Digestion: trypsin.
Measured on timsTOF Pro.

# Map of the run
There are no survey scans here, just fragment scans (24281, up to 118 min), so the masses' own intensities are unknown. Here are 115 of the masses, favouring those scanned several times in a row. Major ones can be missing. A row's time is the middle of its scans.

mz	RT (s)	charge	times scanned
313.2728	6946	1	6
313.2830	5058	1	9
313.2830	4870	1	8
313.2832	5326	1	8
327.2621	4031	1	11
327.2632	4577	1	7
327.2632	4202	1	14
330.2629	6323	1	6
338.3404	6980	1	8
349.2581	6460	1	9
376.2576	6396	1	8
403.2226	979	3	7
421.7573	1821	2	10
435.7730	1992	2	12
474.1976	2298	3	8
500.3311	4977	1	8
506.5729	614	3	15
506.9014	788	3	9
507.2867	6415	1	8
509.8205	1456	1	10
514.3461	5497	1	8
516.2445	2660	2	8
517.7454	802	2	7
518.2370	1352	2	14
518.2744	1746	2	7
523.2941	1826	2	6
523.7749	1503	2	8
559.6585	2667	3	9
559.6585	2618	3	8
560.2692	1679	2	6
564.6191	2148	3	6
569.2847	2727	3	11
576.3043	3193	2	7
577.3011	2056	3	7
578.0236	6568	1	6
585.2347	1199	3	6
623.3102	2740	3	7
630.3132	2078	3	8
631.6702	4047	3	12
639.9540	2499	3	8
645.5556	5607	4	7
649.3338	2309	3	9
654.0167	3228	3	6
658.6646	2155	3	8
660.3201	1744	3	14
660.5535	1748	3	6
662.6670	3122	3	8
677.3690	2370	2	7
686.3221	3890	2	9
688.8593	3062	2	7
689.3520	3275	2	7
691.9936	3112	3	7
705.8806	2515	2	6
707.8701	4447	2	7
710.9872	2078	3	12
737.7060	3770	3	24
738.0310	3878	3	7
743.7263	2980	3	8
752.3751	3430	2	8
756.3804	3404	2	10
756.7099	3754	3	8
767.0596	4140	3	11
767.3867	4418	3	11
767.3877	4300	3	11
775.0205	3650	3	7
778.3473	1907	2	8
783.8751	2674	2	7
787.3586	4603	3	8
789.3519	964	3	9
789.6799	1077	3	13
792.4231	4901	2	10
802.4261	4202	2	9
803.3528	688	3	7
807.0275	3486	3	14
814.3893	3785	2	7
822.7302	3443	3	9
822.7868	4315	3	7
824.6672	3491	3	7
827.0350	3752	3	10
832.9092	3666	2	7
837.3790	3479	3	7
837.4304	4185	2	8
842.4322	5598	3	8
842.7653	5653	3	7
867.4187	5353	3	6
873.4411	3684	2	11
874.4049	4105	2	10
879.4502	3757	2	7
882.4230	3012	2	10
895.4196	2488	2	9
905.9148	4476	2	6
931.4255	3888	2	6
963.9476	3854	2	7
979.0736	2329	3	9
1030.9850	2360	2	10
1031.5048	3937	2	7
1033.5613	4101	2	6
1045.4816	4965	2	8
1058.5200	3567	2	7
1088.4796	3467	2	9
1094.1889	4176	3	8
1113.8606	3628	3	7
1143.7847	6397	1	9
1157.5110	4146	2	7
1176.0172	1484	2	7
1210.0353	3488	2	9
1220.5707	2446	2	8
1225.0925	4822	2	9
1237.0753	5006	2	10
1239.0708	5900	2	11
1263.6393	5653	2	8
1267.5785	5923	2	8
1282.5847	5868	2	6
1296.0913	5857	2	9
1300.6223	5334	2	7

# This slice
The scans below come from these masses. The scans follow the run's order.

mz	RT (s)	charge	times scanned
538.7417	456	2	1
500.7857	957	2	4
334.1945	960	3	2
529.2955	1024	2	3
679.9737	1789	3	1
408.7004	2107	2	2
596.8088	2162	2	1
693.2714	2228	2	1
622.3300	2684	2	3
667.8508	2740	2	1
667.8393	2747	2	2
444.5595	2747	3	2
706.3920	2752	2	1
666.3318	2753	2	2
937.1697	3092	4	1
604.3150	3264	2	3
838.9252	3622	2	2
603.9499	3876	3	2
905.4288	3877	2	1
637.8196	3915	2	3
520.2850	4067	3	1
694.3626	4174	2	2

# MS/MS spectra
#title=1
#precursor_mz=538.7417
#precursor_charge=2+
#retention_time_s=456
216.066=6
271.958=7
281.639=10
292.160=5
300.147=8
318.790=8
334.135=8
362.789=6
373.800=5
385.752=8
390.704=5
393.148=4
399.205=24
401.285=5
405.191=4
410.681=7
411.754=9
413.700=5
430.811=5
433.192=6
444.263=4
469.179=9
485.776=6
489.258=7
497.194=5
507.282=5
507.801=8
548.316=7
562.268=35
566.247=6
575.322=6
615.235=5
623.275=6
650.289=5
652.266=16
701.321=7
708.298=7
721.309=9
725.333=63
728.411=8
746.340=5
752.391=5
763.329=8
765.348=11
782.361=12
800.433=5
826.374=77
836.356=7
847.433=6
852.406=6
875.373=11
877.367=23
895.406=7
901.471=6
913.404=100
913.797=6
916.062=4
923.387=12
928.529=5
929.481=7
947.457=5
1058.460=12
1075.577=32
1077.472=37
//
Labelled peaks: {"y3": 399.205, "y4": 562.268, "y4(2+)": 281.639, "y5": 725.333, "y6": 826.374, "y6(2+)": 413.700, "y7": 913.404, "y5-17": 708.298, "y7-18": 895.406, "b3-18": 334.135, "b4-18": 497.194}
Peptide: YSTYYHSR
Certainty: confident, 99%

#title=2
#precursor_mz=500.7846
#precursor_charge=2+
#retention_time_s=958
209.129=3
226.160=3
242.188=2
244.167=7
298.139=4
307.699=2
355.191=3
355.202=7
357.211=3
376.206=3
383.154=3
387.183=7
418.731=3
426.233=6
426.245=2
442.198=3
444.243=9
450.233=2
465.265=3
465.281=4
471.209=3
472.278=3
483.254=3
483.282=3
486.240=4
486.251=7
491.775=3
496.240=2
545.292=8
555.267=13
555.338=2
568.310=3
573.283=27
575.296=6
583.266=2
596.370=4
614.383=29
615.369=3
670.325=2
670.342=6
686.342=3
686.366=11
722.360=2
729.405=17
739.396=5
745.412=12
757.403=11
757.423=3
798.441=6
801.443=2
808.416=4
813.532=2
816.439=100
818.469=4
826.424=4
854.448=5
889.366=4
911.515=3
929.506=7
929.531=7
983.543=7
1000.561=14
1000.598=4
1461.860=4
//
Labelled peaks: {"y2": 244.167, "y5": 614.383, "y5(2+)": 307.699, "y6": 729.405, "y7": 816.439, "y8": 929.531, "y8(2+)": 465.265, "b4": 387.183, "b7": 757.403, "b8": 854.448, "y3-18": 355.202, "y4-18": 483.282, "y5-18": 596.370, "y7-18": 798.441, "y8-18": 911.515, "b7-18": 739.396, "b8-18(2+)": 418.731, "precursor-18(2+)": 491.775, "precursor": 1000.561, "int(DIK)": 357.211, "int(SDIK)": 444.243, "int(DIKE)": 486.251}
Peptide: ALSDIKEPK
Certainty: confident, 99%

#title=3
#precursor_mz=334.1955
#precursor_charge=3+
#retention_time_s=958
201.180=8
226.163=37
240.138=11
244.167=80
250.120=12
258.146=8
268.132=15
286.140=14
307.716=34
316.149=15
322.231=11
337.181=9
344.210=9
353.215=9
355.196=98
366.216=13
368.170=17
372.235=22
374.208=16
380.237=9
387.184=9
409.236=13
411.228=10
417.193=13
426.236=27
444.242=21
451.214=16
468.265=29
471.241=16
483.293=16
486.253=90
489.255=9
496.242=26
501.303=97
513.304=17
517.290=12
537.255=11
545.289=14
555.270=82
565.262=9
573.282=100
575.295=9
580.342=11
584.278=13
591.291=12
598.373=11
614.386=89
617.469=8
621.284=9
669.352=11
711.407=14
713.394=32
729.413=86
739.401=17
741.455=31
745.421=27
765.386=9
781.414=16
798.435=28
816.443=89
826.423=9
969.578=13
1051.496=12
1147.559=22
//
Same neutral mass as scan 2, at another charge and at about the same time. Shared peaks include that scan's b4, y2, y5, y6 and y7.
Labelled peaks: {"y2": 244.167, "y4": 501.303, "y5": 614.386, "y6": 729.413, "y7": 816.443, "b4": 387.184, "y3-18": 355.196, "y4-18": 483.293, "y6-18": 711.407, "y7-18": 798.435, "b7-18": 739.401, "int(LSD)": 316.149, "int(SDIK)": 444.242, "int(DIKE)": 486.253}
Peptide: ALSDIKEPK
Certainty: confident, 98%

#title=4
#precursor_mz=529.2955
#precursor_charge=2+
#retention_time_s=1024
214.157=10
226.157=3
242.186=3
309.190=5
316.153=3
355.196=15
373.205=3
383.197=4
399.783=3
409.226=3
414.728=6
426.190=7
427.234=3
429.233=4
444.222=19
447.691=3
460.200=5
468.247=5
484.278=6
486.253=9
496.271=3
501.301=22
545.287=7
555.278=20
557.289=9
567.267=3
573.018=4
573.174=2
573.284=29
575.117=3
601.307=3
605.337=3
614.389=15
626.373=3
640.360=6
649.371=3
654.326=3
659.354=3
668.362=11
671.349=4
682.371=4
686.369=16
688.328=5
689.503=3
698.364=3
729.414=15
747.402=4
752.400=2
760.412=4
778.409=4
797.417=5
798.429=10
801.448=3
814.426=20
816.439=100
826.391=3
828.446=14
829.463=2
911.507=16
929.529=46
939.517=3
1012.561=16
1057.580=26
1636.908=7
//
Compared with scan 3, this peptide measures about 57.01 Da heavier. The peaks in common include that scan's y4, y5, y6 and y7.
Labelled peaks: {"y3": 373.205, "y4": 501.301, "y5": 614.389, "y6": 729.414, "y7": 816.439, "y8": 929.529, "b5": 557.289, "b7": 814.426, "y3-18": 355.196, "y4-17": 484.278, "y7-18": 798.429, "y8-18": 911.507, "b4-18": 426.190, "b6-17": 668.362, "b7-17": 797.417, "a2": 214.157, "precursor": 1057.580, "int(IK)": 242.186, "int(LSDI)": 429.233, "int(DIKE)": 486.253}
Peptide: (+57.02)-ALSDIKEPK
Certainty: fairly confident, 90%

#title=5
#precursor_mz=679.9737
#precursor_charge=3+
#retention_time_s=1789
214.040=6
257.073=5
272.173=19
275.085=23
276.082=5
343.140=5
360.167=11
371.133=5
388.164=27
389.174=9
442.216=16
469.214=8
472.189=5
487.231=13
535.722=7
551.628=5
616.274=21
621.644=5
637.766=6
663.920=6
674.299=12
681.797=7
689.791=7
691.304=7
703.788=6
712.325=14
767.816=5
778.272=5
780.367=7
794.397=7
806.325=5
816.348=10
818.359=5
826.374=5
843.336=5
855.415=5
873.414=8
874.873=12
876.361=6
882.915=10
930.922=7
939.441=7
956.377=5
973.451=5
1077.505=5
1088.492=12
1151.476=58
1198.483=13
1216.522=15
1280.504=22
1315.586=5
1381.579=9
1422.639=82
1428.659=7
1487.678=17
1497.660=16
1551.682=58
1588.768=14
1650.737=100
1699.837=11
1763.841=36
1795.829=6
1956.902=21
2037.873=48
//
Labelled peaks: {"y2": 272.173, "y9": 1077.505, "y12": 1422.639, "y13": 1551.682, "y14": 1650.737, "y15": 1763.841, "y16(2+)": 939.441, "b3": 388.164, "b4": 487.231, "b5": 616.274, "y13-64": 1487.678, "y15-64": 1699.837, "y15-18(2+)": 873.414, "y16-17(2+)": 930.922, "b2-18": 257.073, "b3-17": 371.133, "b7-17": 843.336, "b15-18(2+)": 874.873, "a3": 360.167, "precursor-17(3+)": 674.299}
Peptide: C(+57.02)NIVEPM(+15.99)TGQGYERDPR
Certainty: confident, 99%

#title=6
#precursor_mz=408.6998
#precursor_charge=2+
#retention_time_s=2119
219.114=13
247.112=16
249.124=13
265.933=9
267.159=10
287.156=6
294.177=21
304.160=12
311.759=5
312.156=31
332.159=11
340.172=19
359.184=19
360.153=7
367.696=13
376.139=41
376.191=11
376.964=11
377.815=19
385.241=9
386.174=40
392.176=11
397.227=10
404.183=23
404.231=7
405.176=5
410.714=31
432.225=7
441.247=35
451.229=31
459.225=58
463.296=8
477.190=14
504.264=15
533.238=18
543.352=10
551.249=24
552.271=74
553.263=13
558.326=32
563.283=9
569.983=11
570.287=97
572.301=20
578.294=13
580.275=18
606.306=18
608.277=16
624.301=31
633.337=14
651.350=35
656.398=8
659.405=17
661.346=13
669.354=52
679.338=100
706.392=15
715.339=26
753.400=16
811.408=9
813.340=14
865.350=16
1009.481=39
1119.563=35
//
Labelled peaks: none made
Peptide: no reliable match

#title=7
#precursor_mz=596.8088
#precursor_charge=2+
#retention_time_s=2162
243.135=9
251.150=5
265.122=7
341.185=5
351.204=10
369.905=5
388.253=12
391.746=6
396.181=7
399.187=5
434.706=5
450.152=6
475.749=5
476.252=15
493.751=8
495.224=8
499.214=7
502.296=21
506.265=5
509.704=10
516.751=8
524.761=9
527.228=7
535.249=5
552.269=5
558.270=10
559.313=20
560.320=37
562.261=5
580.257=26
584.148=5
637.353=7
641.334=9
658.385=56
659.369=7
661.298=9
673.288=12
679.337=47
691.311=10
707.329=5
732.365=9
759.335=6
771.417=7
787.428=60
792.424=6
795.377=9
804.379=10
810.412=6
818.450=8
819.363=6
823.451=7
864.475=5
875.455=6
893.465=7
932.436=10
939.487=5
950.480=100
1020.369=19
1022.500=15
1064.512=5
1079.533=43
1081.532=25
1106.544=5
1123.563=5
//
Labelled peaks: {"y3": 388.253, "y4": 502.296, "y5": 559.313, "y6": 658.385, "y7": 787.428, "y8(2+)": 475.749, "y9": 1079.533, "b2": 243.135}
Peptide: IEYEVGNQLK
Certainty: confident, 99%

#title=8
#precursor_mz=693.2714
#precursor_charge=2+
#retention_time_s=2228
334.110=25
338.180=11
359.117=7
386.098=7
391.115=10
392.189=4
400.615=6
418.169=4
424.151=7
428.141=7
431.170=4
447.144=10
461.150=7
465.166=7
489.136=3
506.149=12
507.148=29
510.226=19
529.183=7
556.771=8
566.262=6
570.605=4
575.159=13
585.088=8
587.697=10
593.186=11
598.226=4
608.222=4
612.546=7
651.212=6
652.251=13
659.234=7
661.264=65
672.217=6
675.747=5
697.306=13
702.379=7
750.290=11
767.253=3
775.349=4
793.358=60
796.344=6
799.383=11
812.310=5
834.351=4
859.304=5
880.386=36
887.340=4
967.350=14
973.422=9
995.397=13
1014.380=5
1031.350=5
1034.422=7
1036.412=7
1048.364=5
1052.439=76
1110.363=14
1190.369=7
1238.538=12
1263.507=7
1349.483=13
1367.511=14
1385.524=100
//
Labelled peaks: {"y2": 338.180, "y4": 510.226, "y6": 793.358, "y7": 880.386, "y8": 995.397, "y9": 1052.439, "b3": 334.110, "b5": 506.149, "b6": 593.186, "b10": 1048.364, "y6-18": 775.349, "y9-18": 1034.422, "b6-64": 529.183, "b7-18": 672.217, "int(GEGD)": 359.117}
Peptide: M(+15.99)GEGDSPWGDYR
Certainty: fairly confident, 90%

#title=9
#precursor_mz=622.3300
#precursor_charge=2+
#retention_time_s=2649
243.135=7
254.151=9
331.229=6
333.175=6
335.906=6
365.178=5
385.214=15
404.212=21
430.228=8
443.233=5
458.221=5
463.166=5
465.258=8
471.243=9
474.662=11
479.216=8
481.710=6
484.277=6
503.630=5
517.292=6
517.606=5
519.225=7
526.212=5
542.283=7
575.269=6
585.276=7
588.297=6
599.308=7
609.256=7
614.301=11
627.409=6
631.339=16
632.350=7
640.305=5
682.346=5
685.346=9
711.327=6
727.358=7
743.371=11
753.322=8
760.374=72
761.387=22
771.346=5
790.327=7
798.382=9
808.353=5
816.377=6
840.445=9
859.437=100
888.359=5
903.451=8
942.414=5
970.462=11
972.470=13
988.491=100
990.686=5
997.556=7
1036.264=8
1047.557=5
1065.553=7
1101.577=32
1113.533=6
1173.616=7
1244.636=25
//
Labelled peaks: {"y3": 333.175, "y4": 404.212, "y5": 517.292, "y6": 631.339, "y7": 760.374, "y8": 859.437, "y8(2+)": 430.228, "y9": 988.491, "y10": 1101.577, "b5": 484.277, "b7": 727.358, "b8": 840.445, "y10-18(2+)": 542.283, "int(IE)": 243.135, "int(IEVE)": 471.243}
Peptide: AAIEVENLADAK
Certainty: confident, 99%

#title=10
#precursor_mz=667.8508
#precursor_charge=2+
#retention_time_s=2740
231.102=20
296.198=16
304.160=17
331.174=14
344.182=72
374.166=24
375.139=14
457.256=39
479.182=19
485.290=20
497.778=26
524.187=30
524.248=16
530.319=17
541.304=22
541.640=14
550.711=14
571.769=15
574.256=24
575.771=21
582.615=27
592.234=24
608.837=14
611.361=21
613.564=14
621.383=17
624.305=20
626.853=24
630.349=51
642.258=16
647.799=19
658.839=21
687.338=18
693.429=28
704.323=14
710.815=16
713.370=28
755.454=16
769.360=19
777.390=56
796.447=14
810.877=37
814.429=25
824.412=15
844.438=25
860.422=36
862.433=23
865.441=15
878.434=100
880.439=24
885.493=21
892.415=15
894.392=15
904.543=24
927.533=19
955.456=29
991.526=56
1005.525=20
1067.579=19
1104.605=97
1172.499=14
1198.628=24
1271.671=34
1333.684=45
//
Labelled peaks: {"y2": 304.160, "y6": 630.349, "y7": 777.390, "y8": 878.434, "y9": 991.526, "y10": 1104.605, "b2": 231.102, "b3": 344.182, "y8-18": 860.422, "b6-18": 687.338, "precursor-18(2+)": 658.839}
Peptide: TELLTM(+15.99)GGIVER
Certainty: confident, 99%

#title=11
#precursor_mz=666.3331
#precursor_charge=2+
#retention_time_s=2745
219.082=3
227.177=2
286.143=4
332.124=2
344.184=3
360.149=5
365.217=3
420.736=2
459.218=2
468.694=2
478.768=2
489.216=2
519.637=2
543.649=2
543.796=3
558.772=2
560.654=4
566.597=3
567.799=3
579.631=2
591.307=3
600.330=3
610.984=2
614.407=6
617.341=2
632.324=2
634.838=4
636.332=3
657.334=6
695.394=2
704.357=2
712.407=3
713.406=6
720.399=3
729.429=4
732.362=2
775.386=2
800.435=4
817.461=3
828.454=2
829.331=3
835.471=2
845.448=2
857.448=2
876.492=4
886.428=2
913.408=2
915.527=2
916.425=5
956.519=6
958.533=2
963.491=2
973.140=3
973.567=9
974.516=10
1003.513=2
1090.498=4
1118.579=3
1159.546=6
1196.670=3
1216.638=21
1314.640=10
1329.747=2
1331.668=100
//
Labelled peaks: {"y5": 614.407, "y6": 729.429, "y6(2+)": 365.217, "y7": 876.492, "y8": 973.567, "y10": 1216.638, "y6-17": 712.407, "y8-17": 956.519, "y8-17(2+)": 478.768, "precursor-18(2+)": 657.334, "precursor": 1331.668, "int(PFDV)": 459.218}
Peptide: DNEPFDVALRR
Certainty: fairly confident, 95%

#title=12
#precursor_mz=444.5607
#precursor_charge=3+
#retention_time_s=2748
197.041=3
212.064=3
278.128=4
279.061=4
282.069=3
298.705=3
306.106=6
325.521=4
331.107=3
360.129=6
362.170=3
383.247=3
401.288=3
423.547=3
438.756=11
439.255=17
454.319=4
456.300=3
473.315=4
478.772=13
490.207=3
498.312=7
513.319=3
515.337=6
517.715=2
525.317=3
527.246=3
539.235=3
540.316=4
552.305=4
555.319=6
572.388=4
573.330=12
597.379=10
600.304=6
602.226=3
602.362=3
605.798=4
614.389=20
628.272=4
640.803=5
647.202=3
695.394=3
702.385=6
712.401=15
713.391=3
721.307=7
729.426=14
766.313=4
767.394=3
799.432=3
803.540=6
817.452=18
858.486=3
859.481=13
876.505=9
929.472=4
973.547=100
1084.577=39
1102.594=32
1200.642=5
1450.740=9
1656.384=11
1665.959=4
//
Same neutral mass as scan 11, in a different charge state and at about the same time. The peaks in common include scan 11's y6, y7 and y8.
Labelled peaks: {"y4": 515.337, "y6": 729.426, "y7": 876.505, "y7(2+)": 438.756, "y8": 973.547, "y9": 1102.594, "y4-17": 498.312, "y5-17": 597.379, "y6-17": 712.401, "y7-18": 858.486, "y7-17": 859.481, "y8-17(2+)": 478.772, "y9-18": 1084.577, "y10-17(2+)": 600.304, "b2-18": 212.064, "int(FDV)": 362.170}
Peptide: DNEPFDVALRR
Certainty: confident, 99%

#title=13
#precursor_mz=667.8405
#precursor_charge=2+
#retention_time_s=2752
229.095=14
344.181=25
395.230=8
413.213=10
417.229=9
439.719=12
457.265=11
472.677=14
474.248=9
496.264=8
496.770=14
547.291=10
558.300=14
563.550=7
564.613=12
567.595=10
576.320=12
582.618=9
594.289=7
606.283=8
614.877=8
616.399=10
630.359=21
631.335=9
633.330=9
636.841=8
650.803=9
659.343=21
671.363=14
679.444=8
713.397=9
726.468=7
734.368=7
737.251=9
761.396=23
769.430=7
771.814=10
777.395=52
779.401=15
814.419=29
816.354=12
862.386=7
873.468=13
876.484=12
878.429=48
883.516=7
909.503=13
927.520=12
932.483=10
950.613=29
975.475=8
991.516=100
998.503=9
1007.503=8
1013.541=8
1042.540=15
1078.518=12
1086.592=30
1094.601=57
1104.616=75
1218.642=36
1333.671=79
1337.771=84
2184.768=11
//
The same precursor as scan 10 and at about the same time. The peaks in common include scan 10's b3, y6, y7, y8, y9 and y10.
Labelled peaks: {"y6": 630.359, "y7": 777.395, "y8": 878.429, "y8(2+)": 439.719, "y9": 991.516, "y9(2+)": 496.264, "y10": 1104.616, "b3": 344.181, "b4": 457.265, "b9": 932.483, "y7-64": 713.397, "y9-64": 927.520, "y10-18": 1086.592, "b10-18": 1013.541, "precursor-17(2+)": 659.343}
Peptide: TELLTM(+15.99)GGIVER
Certainty: fairly confident, 90%

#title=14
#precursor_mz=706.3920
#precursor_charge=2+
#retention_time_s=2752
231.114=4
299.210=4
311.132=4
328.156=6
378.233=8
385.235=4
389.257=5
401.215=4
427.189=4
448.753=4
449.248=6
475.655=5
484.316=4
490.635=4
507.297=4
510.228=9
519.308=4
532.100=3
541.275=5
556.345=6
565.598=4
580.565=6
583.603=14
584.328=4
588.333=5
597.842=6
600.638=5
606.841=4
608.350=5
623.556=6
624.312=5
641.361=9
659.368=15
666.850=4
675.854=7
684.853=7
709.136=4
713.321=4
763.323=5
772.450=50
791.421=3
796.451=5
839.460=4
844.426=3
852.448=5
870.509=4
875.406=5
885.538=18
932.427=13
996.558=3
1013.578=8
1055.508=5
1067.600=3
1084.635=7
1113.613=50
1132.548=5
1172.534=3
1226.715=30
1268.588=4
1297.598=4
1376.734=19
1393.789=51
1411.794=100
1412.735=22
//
Labelled peaks: {"y6": 588.333, "y7": 659.368, "y8": 772.450, "y9": 885.538, "y10": 1013.578, "y10(2+)": 507.297, "y11": 1084.635, "y12(2+)": 606.841, "b3": 328.156, "y7-18": 641.361, "y10-17": 996.558, "y11-17": 1067.600, "y12-18(2+)": 597.842, "b3-17": 311.132, "b5-17": 510.228}
Peptide: QAQAQILAAEAAVK
Certainty: confident, 99%

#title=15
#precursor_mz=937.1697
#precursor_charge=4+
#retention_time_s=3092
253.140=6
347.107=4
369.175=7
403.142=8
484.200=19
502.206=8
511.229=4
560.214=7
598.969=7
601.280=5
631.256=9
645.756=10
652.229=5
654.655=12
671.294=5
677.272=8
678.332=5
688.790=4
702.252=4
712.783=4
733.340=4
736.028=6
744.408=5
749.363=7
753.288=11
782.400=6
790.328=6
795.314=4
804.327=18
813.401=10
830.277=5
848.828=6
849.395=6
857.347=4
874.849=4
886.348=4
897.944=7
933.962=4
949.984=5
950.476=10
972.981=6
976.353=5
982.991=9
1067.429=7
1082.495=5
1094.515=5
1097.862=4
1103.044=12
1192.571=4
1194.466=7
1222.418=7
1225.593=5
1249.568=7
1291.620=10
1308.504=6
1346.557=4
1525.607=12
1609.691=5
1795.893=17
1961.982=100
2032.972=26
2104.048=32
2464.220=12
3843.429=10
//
Labelled peaks: {"y11": 1192.571, "y16(2+)": 813.401, "y20": 1961.982, "y20(3+)": 654.655, "y21(3+)": 678.332, "y22": 2104.048, "y23(2+)": 1103.044, "y26": 2464.220, "b4": 403.142, "b5": 502.206, "b6": 631.256, "y20-17(2+)": 972.981, "b5-18": 484.200}
Peptide: DDATVEGC(+57.02)DGYVASTTAAPAPAPAPAPAPM(+15.99)PAAM(+15.99)TDKK
Certainty: fairly confident, 90%

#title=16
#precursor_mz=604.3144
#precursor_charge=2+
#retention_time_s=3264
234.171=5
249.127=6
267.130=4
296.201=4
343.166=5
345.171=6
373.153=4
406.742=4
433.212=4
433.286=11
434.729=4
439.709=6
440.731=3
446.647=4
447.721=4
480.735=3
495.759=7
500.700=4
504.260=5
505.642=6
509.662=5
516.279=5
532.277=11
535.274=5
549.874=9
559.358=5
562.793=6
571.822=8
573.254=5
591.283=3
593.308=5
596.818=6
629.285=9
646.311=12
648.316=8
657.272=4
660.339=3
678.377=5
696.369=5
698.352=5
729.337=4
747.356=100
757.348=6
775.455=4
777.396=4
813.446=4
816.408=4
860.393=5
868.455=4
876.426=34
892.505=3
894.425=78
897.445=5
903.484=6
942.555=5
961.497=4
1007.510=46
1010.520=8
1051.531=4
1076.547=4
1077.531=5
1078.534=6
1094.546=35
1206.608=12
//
Labelled peaks: {"y3": 433.212, "y4": 532.277, "y5": 646.311, "y6": 747.356, "y7": 894.425, "y7(2+)": 447.721, "y8": 1007.510, "y8(2+)": 504.260, "y9": 1094.546, "y5-17": 629.285, "y7-18": 876.426, "y9-18": 1076.547, "y9-17": 1077.531, "b3-18": 296.201, "y9-17+i": 1078.534}
Peptide: LSLFTNVEER
Certainty: confident, 99%

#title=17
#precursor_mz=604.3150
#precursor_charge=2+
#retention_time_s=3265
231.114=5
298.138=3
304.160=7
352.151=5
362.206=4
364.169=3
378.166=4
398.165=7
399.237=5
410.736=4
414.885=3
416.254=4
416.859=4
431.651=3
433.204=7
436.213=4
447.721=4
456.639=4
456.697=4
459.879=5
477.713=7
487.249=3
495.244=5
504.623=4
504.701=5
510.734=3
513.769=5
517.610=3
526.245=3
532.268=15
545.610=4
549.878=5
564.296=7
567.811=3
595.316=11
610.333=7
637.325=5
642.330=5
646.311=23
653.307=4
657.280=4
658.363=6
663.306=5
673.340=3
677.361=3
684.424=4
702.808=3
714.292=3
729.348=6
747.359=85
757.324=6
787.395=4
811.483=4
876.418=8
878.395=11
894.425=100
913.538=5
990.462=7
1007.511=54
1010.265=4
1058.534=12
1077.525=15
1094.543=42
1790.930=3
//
Same precursor as scan 16 and at about the same time. The peaks in common include scan 16's y3, y4, y5, y6, y7, y7(2+), y8 and y9.
Labelled peaks: {"y2": 304.160, "y3": 433.204, "y4": 532.268, "y5": 646.311, "y6": 747.359, "y7": 894.425, "y7(2+)": 447.721, "y8": 1007.511, "y9": 1094.543, "y6-18": 729.348, "y7-18": 876.418, "y9-17": 1077.525, "precursor-18(2+)": 595.316, "int(LFT)": 362.206}
Peptide: LSLFTNVEER
Certainty: confident, 99%

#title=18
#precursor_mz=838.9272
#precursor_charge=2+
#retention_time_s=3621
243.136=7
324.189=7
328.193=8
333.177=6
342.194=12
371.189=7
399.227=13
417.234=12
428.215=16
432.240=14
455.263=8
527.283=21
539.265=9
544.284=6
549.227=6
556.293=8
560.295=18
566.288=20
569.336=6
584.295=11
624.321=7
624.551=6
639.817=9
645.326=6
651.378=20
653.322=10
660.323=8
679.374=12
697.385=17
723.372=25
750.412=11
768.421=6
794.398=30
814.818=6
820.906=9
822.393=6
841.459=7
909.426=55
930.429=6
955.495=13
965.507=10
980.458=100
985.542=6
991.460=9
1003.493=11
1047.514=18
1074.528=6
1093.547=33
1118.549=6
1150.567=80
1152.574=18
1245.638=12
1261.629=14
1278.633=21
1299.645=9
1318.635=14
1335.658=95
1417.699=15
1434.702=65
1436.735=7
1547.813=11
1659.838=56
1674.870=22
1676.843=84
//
Labelled peaks: {"y3": 333.177, "y4": 432.240, "y5": 560.295, "y6": 723.372, "y7": 794.398, "y8": 909.426, "y9": 980.458, "y10": 1093.547, "y11": 1150.567, "y12": 1278.633, "y12(2+)": 639.817, "y13": 1335.658, "y14": 1434.702, "y15": 1547.813, "b2": 243.136, "b4": 399.227, "b5": 527.283, "b6": 584.295, "b7": 697.385, "b8": 768.421, "y12-17": 1261.629, "y13-17": 1318.635, "y14-17": 1417.699, "b3-18": 324.189, "b6-18": 566.288, "b7-18": 679.374, "b8-18": 750.412, "precursor": 1676.843, "int(IADA)": 371.189}
Peptide: ELVGQGIADAYQVADK
Certainty: confident, 99%

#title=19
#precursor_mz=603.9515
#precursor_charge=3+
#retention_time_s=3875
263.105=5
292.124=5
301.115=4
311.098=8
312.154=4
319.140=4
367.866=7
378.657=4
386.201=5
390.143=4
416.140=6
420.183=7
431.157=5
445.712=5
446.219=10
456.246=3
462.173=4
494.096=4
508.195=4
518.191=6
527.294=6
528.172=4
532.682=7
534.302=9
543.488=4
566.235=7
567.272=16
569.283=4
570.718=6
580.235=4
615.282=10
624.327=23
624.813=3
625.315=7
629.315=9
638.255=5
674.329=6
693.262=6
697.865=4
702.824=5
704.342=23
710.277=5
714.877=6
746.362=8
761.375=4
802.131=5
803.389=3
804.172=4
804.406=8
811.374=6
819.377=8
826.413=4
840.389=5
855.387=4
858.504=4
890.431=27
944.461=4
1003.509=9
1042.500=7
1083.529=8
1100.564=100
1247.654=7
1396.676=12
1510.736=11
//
Labelled peaks: {"y4": 567.272, "y5": 704.342, "y6": 803.389, "y7": 890.431, "y8": 1003.509, "y9": 1100.564, "y10": 1247.654, "y10(2+)": 624.327, "y11(2+)": 697.865, "b3": 301.115, "b4": 416.140, "b6": 710.277, "y3-18": 386.201, "y9-17": 1083.529, "y12-18(2+)": 746.362, "b6-17": 693.262, "int(PLSVH)": 534.302}
Peptide: DGQDFFPLSVHYQEK
Certainty: confident, 99%

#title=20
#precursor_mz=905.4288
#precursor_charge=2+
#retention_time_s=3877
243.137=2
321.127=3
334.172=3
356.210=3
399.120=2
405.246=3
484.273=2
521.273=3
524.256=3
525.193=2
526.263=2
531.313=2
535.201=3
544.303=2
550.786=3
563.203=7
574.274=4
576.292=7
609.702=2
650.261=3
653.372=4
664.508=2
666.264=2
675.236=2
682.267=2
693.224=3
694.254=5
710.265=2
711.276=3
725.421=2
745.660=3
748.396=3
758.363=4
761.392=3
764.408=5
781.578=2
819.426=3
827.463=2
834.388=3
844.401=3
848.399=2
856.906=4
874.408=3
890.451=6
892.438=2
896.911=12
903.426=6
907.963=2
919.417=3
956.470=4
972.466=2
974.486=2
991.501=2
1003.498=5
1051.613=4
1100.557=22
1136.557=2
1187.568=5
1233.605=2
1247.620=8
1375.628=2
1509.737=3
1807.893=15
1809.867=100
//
Same neutral mass as scan 19, in a different charge state and at about the same time. The peaks in common include that scan's b6, y7, y8 and y9.
Labelled peaks: {"y7": 890.451, "y8": 1003.498, "y9": 1100.557, "y9(2+)": 550.786, "y10": 1247.620, "y12": 1509.737, "b5": 563.203, "b6": 710.265, "b4-17": 399.120, "precursor-17(2+)": 896.911}
Peptide: DGQDFFPLSVHYQEK
Certainty: fairly confident, 90%

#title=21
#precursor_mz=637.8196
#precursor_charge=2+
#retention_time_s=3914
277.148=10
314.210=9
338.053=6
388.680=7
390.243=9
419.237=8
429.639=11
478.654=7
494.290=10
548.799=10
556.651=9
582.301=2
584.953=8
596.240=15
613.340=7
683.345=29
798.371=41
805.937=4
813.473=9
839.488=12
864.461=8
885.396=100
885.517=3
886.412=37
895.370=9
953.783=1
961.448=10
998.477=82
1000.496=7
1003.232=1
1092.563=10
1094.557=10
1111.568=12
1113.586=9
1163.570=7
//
Labelled peaks: {"y3": 419.237, "y4": 582.301, "y5": 683.345, "y6": 798.371, "y7": 885.396, "y8": 998.477, "y9": 1111.568, "b2": 277.148, "b3": 390.243, "y9-17": 1094.557}
Peptide: YLLSDTYFPR
Certainty: confident, 99%

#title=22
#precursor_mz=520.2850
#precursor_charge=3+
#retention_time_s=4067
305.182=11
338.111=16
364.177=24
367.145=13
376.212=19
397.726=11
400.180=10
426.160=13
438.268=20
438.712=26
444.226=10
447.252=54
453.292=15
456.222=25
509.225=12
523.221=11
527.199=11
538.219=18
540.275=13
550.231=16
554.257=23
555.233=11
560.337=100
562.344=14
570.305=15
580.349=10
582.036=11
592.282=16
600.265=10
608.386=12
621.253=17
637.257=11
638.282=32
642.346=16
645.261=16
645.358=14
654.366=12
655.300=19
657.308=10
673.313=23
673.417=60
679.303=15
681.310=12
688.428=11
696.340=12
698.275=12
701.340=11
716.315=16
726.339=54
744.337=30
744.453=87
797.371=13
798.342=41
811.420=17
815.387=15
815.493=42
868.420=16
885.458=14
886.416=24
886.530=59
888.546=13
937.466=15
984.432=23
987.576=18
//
Labelled peaks: {"y3": 305.182, "y4": 376.212, "y5": 447.252, "y6": 560.337, "y7": 673.417, "y8": 744.453, "y9": 815.493, "y10": 886.530, "y11": 987.576, "b4": 400.180, "b7": 673.313, "b8": 744.337, "b9": 815.387, "b10": 886.416, "b6-18": 554.257, "b6-17": 555.233, "b7-18": 655.300, "b8-18": 726.339, "b9-18": 797.371, "b9-17": 798.342, "b10-18": 868.420}
Peptide: VNDAATTAAAIIAASAK
Certainty: confident, 99%

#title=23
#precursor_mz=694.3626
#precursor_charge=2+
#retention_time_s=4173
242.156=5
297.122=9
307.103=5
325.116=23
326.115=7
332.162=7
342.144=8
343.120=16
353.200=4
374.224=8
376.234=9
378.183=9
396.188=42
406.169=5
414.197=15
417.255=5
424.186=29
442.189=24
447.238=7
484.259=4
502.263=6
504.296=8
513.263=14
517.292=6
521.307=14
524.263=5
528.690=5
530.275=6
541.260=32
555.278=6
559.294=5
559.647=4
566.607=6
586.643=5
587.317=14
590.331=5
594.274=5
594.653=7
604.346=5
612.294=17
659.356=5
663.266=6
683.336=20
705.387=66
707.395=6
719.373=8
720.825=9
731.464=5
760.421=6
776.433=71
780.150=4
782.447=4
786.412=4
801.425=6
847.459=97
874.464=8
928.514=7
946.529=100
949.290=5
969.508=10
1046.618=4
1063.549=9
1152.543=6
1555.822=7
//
Labelled peaks: {"y5": 521.307, "y7": 705.387, "y7(2+)": 353.200, "y8": 776.433, "y9": 847.459, "y10": 946.529, "b4": 343.120, "b5": 442.189, "b6": 541.260, "b7": 612.294, "b8": 683.336, "y6-18": 590.331, "y10-18": 928.514, "b4-18": 325.116, "b5-18": 424.186, "b7-18": 594.274, "a5": 414.197, "a6": 513.263, "int(PSFLG)": 502.263}
Peptide: (-17.03)-QGSSVVAAPSFLGGK
Certainty: fairly confident, 90%

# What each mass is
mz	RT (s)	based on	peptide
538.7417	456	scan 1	YSTYYHSR
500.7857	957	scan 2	ALSDIKEPK
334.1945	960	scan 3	ALSDIKEPK
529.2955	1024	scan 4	(+57.02)-ALSDIKEPK
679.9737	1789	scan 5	C(+57.02)NIVEPM(+15.99)TGQGYERDPR
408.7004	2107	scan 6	not assigned
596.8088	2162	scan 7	IEYEVGNQLK
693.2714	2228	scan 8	M(+15.99)GEGDSPWGDYR
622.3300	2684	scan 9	AAIEVENLADAK
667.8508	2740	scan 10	TELLTM(+15.99)GGIVER
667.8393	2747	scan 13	TELLTM(+15.99)GGIVER
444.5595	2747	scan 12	DNEPFDVALRR
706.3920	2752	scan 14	QAQAQILAAEAAVK
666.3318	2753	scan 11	DNEPFDVALRR
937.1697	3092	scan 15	DDATVEGC(+57.02)DGYVASTTAAPAPAPAPAPAPM(+15.99)PAAM(+15.99)TDKK
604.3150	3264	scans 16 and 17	LSLFTNVEER
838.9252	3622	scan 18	ELVGQGIADAYQVADK
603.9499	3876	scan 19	DGQDFFPLSVHYQEK
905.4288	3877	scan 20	DGQDFFPLSVHYQEK
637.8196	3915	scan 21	YLLSDTYFPR
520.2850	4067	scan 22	VNDAATTAAAIIAASAK
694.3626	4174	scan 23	(-17.03)-QGSSVVAAPSFLGGK